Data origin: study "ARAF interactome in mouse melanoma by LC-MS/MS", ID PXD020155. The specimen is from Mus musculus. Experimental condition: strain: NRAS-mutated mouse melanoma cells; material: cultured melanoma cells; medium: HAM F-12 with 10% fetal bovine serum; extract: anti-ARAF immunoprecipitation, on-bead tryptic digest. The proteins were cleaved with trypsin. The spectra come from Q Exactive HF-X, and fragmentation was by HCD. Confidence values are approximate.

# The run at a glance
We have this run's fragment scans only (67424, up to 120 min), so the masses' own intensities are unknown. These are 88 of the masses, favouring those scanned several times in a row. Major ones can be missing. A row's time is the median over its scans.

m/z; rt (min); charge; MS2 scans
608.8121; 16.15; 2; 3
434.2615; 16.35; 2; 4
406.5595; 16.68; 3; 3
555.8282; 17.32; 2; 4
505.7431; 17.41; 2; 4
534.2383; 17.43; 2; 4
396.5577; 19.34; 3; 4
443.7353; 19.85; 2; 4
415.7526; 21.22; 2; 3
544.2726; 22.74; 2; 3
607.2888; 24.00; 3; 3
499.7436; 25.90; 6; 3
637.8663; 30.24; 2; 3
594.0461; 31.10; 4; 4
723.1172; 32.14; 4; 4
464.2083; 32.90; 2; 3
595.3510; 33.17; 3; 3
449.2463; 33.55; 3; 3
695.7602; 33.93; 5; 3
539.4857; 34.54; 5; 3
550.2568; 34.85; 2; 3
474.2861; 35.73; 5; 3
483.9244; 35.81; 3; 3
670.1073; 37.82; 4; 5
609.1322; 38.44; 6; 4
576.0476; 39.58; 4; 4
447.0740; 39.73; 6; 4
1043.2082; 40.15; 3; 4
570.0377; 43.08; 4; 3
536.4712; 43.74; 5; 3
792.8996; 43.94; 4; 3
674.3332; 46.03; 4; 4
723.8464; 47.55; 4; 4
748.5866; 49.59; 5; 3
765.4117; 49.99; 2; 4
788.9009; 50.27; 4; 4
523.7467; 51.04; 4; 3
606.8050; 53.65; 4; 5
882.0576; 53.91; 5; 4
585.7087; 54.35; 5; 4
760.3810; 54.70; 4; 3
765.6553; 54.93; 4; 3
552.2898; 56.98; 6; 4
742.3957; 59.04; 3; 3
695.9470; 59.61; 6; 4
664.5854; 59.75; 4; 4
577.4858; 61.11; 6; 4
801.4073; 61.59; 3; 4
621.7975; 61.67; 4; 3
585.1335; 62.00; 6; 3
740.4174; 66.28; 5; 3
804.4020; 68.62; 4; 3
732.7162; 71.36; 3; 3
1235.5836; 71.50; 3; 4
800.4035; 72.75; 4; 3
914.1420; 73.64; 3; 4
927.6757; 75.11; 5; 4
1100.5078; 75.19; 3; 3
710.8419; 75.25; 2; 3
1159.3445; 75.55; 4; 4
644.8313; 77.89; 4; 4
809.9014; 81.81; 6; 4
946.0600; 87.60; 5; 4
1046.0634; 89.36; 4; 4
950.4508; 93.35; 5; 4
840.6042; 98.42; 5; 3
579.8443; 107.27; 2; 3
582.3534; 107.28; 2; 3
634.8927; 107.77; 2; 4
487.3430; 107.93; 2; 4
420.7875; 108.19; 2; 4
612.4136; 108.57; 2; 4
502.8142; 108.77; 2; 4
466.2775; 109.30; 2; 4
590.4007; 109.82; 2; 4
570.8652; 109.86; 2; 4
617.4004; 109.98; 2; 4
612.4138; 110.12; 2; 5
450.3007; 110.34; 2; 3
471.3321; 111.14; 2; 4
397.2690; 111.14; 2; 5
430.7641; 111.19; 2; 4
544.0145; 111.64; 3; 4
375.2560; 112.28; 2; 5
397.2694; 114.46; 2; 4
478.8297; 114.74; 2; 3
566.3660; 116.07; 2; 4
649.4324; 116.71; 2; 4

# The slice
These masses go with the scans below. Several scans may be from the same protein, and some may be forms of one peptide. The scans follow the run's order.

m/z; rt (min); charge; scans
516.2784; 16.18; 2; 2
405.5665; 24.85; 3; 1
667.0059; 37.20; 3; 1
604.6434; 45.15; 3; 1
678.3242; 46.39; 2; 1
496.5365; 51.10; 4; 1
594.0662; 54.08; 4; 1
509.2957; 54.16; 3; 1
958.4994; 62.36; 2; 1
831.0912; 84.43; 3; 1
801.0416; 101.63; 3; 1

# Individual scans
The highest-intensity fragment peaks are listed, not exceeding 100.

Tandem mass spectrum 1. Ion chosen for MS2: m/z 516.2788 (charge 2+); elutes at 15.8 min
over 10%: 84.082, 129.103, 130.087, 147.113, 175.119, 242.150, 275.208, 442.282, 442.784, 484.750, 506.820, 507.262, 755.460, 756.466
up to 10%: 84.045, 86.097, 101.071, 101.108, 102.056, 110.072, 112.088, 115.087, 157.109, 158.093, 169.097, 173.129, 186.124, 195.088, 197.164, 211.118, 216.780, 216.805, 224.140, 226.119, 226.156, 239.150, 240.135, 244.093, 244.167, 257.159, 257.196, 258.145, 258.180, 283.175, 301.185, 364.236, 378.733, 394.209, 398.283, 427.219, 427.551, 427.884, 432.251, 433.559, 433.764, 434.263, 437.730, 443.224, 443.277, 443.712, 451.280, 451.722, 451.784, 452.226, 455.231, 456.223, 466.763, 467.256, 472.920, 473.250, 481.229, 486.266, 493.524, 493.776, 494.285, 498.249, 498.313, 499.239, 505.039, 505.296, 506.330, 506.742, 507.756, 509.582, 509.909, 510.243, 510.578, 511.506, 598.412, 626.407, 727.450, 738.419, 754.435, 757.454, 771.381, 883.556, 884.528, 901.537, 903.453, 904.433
Peptide call: KGADLDREK
Confidence: 90%
Other contenders: none
Source protein: Arf-GAP with GTPase, ANK repeat and PH domain-containing protein 3 (Agap3, Q8VHH5)
Fragment assignments: 147.11: y1; 432.25: y3; 903.45: y8; 452.23: y8^2; 186.12: b2; 257.16: b3; 443.22: b8^2; 129.10: y1-H2O; 130.09: y1-NH3; 258.15: y2-H2O; 443.71: y8-NH3^2; 169.10: b2-NH3; 239.15: b3-H2O; 240.14: b3-NH3; 467.26: b5-H2O; 101.11: a1; 507.26: precursor-H2O^2; 507.76: precursor-NH3^2; 244.09: GAD internal; 84.05: imm(E-H2O); 84.08: imm(K-NH3); 86.10: imm(L/I); 102.06: imm(E); 112.09: imm(R-NH3)

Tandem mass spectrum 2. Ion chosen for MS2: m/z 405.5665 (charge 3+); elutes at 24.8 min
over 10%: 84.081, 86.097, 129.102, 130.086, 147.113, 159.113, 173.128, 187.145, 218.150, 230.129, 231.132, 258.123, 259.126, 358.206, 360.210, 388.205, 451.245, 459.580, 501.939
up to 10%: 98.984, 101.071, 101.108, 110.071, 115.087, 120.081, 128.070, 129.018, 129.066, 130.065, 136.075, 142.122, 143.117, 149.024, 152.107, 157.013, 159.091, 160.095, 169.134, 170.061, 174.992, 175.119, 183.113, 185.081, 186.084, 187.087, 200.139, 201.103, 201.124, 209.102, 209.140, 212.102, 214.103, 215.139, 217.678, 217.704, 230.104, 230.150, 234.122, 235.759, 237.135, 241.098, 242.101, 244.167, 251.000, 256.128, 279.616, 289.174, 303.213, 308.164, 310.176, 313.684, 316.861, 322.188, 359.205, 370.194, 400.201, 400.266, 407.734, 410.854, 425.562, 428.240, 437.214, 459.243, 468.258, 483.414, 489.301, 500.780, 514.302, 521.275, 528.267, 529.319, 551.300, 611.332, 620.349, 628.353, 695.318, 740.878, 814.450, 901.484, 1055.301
Peptide call: LTVSSVNNPRK
Confidence: 99%
Other contenders: none
Source protein: Protein PAT1 homolog 1 (Patl1, Q3TC46)
Fragment assignments: 147.11: y1; 303.21: y2; 400.27: y3; 628.35: y5; 814.45: y7; 407.73: y7^2; 901.48: y8; 451.25: y8^2; 500.78: y9^2; 551.30: y10^2; 215.14: b2; 129.10: y1-H2O; 130.09: y1-NH3; 187.15: a2; 84.08: imm(K-NH3); 86.10: imm(L/I); 101.11: imm(K)

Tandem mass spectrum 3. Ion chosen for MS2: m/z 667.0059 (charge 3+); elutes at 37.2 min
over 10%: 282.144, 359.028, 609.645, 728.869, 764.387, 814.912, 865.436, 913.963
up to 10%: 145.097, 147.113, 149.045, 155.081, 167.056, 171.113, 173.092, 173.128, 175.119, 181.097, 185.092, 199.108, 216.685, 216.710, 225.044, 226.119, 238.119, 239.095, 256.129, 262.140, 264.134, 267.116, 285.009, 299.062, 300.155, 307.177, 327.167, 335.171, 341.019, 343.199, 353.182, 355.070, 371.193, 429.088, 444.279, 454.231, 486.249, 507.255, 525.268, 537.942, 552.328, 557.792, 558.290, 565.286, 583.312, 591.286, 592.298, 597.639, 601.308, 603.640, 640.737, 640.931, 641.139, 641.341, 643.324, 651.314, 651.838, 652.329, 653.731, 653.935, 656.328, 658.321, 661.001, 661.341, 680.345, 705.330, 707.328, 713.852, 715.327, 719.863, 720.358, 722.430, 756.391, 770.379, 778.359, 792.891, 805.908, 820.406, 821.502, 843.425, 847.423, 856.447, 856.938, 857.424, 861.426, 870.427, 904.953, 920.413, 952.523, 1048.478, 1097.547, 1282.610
Peptide call: ATPTTAPGTSPRANGLAMER
Confidence: 99%
Other contenders: none
Source protein: Arf-GAP with GTPase, ANK repeat and PH domain-containing protein 3 (Agap3, Q8VHH5)
Fragment assignments: 175.12: y1; 861.43: y8; 557.79: y10^2; 601.31: y11^2; 651.84: y12^2; 680.35: y13^2; 728.87: y14^2; 764.39: y15^2; 814.91: y16^2; 865.44: y17^2; 913.96: y18^2; 609.65: y18^3; 173.09: b2; 371.19: b4; 1097.55: y10-NH3; 592.30: y11-H2O^2; 643.32: y12-NH3^2; 719.86: y14-H2O^2; 720.36: y14-NH3^2; 805.91: y16-H2O^2; 904.95: y18-H2O^2; 155.08: b2-H2O; 353.18: b4-H2O; 454.23: b5-H2O; 525.27: b6-H2O; 145.10: a2; 343.20: a4; 661.00: precursor-H2O^3; 171.11: GL internal; 181.10: TP-H2O internal; 185.09: SP internal; 199.11: TP internal; 226.12: APG internal; 238.12: PGT-H2O internal; 256.13: PGT internal; 282.14: TPT-H2O internal; 300.16: TPT internal; 327.17: TAPG internal; 558.29: y10^2+i; 661.34: precursor-H2O^3+i

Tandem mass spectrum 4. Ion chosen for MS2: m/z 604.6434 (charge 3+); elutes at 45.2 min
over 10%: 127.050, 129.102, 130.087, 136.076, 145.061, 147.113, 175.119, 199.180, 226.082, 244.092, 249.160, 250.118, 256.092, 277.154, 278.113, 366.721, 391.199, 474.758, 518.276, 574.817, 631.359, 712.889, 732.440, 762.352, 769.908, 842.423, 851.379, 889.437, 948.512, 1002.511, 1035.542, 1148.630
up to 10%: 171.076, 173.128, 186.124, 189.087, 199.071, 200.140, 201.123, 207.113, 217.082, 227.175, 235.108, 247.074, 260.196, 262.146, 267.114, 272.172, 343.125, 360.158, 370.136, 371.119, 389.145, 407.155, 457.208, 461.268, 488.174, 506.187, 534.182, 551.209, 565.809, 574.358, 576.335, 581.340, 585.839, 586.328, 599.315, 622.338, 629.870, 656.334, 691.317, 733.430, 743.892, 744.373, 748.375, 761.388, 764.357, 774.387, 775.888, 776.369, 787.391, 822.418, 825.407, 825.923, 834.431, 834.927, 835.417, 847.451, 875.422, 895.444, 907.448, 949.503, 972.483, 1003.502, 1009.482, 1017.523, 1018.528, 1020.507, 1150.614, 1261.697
Peptide call: GSENYILSTDTRSQLK
Confidence: 99%
Other contenders: none
Source protein: Transcription initiation factor TFIID subunit 4B (Taf4b, G5E8Z2)
Fragment assignments: 147.11: y1; 260.20: y2; 732.44: y6; 366.72: y6^2; 948.51: y8; 474.76: y8^2; 1035.54: y9; 518.28: y9^2; 1148.63: y10; 574.82: y10^2; 1261.70: y11; 631.36: y11^2; 712.89: y12^2; 769.91: y13^2; 834.43: y14^2; 145.06: b2; 551.21: b5; 129.10: y1-H2O; 130.09: y1-NH3; 1017.52: y9-H2O; 1018.53: y9-NH3; 565.81: y10-H2O^2; 761.39: y13-NH3^2; 825.92: y14-NH3^2; 127.05: b2-H2O; 256.09: b3-H2O; 370.14: b4-H2O; 371.12: b4-NH3; 534.18: b5-NH3; 171.08: ST-H2O internal; 173.13: LS-CO internal; 189.09: ST internal; 199.07: SE-H2O internal; 199.18: IL-CO internal; 201.12: LS internal; 217.08: SE internal; 226.08: EN-H2O internal; 227.18: IL internal; 244.09: EN internal; 249.16: YI-CO internal; 250.12: NY-CO internal; 277.15: YI internal; 278.11: NY internal; 389.15: ENY-H2O internal; 391.20: NYI internal; 407.16: ENY internal; 136.08: imm(Y); 834.93: y14^2+i

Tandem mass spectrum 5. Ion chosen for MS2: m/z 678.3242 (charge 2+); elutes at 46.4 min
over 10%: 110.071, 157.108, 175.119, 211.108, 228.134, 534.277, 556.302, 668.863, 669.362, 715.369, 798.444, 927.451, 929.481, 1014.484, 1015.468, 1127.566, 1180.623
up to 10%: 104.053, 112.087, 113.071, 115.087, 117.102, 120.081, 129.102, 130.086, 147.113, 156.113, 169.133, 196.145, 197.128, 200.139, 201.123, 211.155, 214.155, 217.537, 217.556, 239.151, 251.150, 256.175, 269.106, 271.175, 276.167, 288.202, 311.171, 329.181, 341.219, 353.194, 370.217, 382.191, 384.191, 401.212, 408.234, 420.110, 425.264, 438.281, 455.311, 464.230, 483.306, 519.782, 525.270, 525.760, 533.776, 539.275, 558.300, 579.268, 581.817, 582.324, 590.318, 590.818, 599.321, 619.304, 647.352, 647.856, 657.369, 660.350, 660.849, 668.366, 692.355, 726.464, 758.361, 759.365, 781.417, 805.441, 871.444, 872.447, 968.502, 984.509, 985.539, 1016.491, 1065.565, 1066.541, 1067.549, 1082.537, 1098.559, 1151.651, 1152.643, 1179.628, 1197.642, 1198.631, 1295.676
Relative to scan 4, the neutral mass is about 456.27 Da lighter. Shifted by that mass: scan 4's y6 to 276.17 (y2 here), y9 to 579.27 (y5 here), y10 to 692.36 (y6 here), y11 to 805.44 (y7 here).
Peptide call: GSENYILSTDTR
Confidence: 90%
Other contenders: none
Source protein: Transcription initiation factor TFIID subunit 4B (Taf4b, G5E8Z2)
Fragment assignments: 175.12: y1; 276.17: y2; 579.27: y5; 692.36: y6; 805.44: y7; 968.50: y8; 1082.54: y9; 157.11: y1-H2O; 759.37: b7-H2O; 112.09: imm(R-NH3)
Another precursor seems to contribute: RVNILSDMHLR (2+), giving 256.18: b2; 288.20: y2; 370.22: b3; 425.26: y3; 483.31: b4; 556.30: y4; 758.36: y6; 798.44: b7; 871.44: y7; 929.48: b8; 1066.54: b9; 1179.63: b10; 1197.64: y10

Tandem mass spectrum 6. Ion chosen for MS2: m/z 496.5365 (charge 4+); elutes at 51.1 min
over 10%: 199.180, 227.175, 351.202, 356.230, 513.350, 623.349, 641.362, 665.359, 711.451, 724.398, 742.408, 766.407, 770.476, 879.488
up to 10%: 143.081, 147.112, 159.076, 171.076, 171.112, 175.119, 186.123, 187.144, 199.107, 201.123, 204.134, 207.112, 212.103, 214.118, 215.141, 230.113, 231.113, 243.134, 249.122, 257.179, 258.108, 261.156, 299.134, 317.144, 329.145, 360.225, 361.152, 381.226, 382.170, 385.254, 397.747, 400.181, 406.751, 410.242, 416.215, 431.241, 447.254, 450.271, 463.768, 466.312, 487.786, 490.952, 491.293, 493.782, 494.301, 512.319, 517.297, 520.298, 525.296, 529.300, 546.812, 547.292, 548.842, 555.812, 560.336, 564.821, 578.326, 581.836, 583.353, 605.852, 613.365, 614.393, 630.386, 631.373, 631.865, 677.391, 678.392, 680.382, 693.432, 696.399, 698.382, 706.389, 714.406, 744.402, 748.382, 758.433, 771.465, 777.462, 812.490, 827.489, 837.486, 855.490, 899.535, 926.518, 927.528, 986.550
Peptide call: ELRIETIAASSTPTPIRK
Confidence: 99%
Other contenders: none
Source protein: Arf-GAP with GTPase, ANK repeat and PH domain-containing protein 3 (Agap3, Q8VHH5)
Fragment assignments: 147.11: y1; 513.35: y4; 257.18: y4^2; 614.39: y5; 711.45: y6; 356.23: y6^2; 812.49: y7; 406.75: y7^2; 899.54: y8; 450.27: y8^2; 986.55: y9; 493.78: y9^2; 529.30: y10^2; 564.82: y11^2; 927.53: y17^2; 243.13: b2; 512.32: b4; 641.36: b5; 742.41: b6; 855.49: b7; 926.52: b8; 463.77: b8^2; 693.43: y6-H2O; 397.75: y7-H2O^2; 520.30: y10-H2O^2; 555.81: y11-H2O^2; 381.23: b3-H2O; 494.30: b4-H2O; 623.35: b5-H2O; 724.40: b6-H2O; 837.49: b7-H2O; 215.14: a2; 613.37: a5; 212.10: AAS-H2O internal; 230.11: AAS internal; 317.14: AASS internal
Another precursor seems to contribute: LITSQVFGK (2+), giving 204.13: y2; 227.18: b2; 351.20: y3; 578.33: y5; 665.36: y6; 766.41: y7; 879.49: y8

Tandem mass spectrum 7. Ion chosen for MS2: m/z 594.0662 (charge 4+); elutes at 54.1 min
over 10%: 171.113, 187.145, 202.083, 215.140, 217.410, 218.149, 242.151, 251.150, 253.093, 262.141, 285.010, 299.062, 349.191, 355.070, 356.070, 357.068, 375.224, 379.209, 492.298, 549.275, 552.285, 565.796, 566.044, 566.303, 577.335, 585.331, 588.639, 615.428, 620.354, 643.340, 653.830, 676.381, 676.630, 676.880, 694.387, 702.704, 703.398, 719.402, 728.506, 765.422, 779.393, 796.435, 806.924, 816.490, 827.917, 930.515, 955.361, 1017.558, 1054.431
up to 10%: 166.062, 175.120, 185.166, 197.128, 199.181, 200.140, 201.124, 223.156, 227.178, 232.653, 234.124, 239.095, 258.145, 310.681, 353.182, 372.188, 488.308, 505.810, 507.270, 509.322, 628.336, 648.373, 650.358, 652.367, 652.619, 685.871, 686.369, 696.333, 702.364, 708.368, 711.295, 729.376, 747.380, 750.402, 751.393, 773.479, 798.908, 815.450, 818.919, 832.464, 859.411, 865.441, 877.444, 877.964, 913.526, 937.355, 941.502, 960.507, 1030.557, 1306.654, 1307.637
Peptide call: LHQLQVPTKRPTDYFAEMAK
Confidence: 99%
Other contenders: none
Source protein: Probable rRNA-processing protein EBP2 (Ebna1bp2, Q9D903)
Fragment assignments: 218.15: y2; 349.19: y3; 549.28: y5; 696.33: y6; 859.41: y7; 779.39: y13^2; 827.92: y14^2; 552.29: y14^3; 877.44: y15^2; 708.37: y18^3; 565.80: y19^4; 251.15: b2; 379.21: b3; 492.30: b4; 620.35: b5; 310.68: b5^2; 200.14: y2-H2O; 201.12: y2-NH3; 818.92: y14-H2O^2; 223.16: a2; 507.27: HQLQ internal; 566.04: y19^4+i

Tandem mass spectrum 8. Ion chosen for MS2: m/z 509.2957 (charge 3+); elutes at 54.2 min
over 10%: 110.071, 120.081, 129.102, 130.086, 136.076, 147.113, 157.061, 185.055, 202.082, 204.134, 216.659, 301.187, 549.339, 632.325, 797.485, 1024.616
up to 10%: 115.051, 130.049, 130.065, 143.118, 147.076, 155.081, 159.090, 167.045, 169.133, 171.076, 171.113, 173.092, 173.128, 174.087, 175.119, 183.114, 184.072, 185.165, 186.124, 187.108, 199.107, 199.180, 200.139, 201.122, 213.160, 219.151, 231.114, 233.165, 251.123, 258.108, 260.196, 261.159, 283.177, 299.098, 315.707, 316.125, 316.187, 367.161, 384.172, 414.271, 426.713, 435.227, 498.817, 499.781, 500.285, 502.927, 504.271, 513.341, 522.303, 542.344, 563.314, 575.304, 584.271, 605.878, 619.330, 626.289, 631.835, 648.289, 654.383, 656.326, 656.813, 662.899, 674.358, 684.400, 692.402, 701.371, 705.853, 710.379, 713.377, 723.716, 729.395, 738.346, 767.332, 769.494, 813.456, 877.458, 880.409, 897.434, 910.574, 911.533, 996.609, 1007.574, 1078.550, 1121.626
Peptide call: SNNLTDRIVVIPGK
Confidence: 99%
Other contenders: none
Source protein: Histone-arginine methyltransferase CARM1 (Carm1, Q9WVG6)
Fragment assignments: 147.11: y1; 204.13: y2; 301.19: y3; 414.27: y4; 513.34: y5; 996.61: y9; 498.82: y9^2; 549.34: y10^2; 605.88: y11^2; 662.90: y12^2; 202.08: b2; 316.13: b3; 129.10: y1-H2O; 130.09: y1-NH3; 186.12: y2-H2O; 187.11: y2-NH3; 283.18: y3-H2O; 654.38: y12-NH3^2; 184.07: b2-H2O; 185.06: b2-NH3; 299.10: b3-NH3; 897.43: b8-NH3; 174.09: a2

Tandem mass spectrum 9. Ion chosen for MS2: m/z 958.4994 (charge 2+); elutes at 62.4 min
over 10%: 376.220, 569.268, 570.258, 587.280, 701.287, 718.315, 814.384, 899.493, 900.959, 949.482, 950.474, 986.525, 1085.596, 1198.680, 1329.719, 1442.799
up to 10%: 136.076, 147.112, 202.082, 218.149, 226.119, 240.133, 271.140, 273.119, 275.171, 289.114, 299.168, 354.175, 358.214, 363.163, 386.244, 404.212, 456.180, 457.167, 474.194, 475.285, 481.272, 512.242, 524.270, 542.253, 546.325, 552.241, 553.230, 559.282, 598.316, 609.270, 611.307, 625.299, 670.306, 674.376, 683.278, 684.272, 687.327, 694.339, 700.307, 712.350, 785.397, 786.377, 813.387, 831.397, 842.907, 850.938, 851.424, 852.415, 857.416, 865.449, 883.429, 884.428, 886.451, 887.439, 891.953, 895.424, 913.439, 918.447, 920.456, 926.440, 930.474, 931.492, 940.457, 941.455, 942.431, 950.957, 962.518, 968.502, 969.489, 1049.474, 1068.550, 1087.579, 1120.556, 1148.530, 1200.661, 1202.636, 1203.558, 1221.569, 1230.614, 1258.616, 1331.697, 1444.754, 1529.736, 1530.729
Peptide call: SNSGQLMLVSPQQAVTGAK
Confidence: 99%
Other contenders: none
Source protein: Transcription initiation factor TFIID subunit 4B (Taf4b, G5E8Z2)
Fragment assignments: 147.11: y1; 218.15: y2; 275.17: y3; 376.22: y4; 475.29: y5; 546.33: y6; 674.38: y7; 899.49: y9; 986.53: y10; 1085.60: y11; 1198.68: y12; 1329.72: y13; 1442.80: y14; 202.08: b2; 289.11: b3; 474.19: b5; 587.28: b6; 718.32: b7; 831.40: b8; 930.47: b9; 968.50: y10-H2O; 969.49: y10-NH3; 456.18: b5-H2O; 457.17: b5-NH3; 569.27: b6-H2O; 570.26: b6-NH3; 700.31: b7-H2O; 701.29: b7-NH3; 813.39: b8-H2O; 814.38: b8-NH3; 913.44: b9-NH3; 559.28: a6; 949.48: precursor-H2O^2; 226.12: PQ internal; 273.12: SGQ internal; 299.17: GQL internal; 354.18: PQQ internal; 358.21: LML internal

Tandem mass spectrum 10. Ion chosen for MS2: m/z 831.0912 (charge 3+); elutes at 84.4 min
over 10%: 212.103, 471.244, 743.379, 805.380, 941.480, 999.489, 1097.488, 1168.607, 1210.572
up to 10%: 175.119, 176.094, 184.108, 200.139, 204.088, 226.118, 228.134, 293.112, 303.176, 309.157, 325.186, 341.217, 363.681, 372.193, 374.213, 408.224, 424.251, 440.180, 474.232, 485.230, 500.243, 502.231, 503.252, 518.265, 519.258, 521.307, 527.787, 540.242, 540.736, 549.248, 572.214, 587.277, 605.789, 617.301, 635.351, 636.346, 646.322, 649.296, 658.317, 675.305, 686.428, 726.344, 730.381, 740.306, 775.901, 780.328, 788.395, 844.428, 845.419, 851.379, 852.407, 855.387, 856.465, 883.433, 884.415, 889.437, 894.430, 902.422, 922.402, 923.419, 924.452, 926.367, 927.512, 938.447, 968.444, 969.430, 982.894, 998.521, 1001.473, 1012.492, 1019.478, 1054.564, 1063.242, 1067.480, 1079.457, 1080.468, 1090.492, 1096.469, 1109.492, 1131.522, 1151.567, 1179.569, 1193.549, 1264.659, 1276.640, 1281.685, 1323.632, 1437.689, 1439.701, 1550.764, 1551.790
Peptide call: KHDITELNSDAVNLISHATQER
Confidence: 60%
Other contenders: none
Source protein: Transcription initiation factor TFIID subunit 4B (Taf4b, G5E8Z2), if the peptide is right
Fragment assignments: 175.12: y1; 941.48: y8; 471.24: y8^2; 1054.56: y9; 527.79: y9^2; 1168.61: y10; 999.49: y18^2; 788.40: y21^3; 1437.69: b13; 1550.76: b14; 775.90: b14^2; 587.28: y5-NH3; 924.45: y8-NH3; 1151.57: y10-NH3; 341.22: NLI internal

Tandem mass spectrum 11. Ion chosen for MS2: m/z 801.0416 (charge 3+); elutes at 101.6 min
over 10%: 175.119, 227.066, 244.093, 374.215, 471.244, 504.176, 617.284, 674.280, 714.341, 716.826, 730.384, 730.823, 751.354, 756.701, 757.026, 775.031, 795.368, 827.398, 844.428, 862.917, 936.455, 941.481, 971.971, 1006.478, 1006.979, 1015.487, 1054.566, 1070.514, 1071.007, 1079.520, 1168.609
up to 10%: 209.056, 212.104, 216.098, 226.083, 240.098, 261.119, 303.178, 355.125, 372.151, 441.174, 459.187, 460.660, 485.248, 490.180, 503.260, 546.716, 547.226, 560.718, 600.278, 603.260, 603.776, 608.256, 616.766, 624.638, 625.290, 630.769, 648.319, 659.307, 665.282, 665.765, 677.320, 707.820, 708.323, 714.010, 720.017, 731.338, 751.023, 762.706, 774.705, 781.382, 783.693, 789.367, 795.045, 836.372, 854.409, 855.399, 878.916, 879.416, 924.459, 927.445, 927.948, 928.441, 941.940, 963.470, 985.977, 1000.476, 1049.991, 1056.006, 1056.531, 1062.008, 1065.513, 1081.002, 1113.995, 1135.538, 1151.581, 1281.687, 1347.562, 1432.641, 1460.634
Peptide call: unknown

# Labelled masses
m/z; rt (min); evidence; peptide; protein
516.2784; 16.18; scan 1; KGADLDREK; Agap3
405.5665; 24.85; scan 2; LTVSSVNNPRK; Patl1
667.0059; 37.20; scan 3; ATPTTAPGTSPRANGLAMER; Agap3
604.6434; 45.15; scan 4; GSENYILSTDTRSQLK; Taf4b
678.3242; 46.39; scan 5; GSENYILSTDTR; Taf4b
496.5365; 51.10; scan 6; ELRIETIAASSTPTPIRK; Agap3
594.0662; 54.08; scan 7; LHQLQVPTKRPTDYFAEMAK; Ebna1bp2
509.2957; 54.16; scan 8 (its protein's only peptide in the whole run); SNNLTDRIVVIPGK; Carm1 (rests on one peptide)
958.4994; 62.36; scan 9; SNSGQLMLVSPQQAVTGAK; Taf4b
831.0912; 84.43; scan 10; KHDITELNSDAVNLISHATQER (uncertain); Taf4b, if the peptide is right
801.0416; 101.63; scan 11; unknown; -

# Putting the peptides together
- Scans 1, 3 and 6: 3 peptides of Arf-GAP with GTPase, ANK repeat and PH domain-containing protein 3 (Agap3, Q8VHH5). These scans cover residues 348-365, 378-386 and 469-488 of its 910 residues.
- Scans 4, 5 and 9: 3 peptides of Transcription initiation factor TFIID subunit 4B (Taf4b, G5E8Z2). These scans cover residues 120-138 and 701-716 of its 850 residues. Scan 10 may belong here too.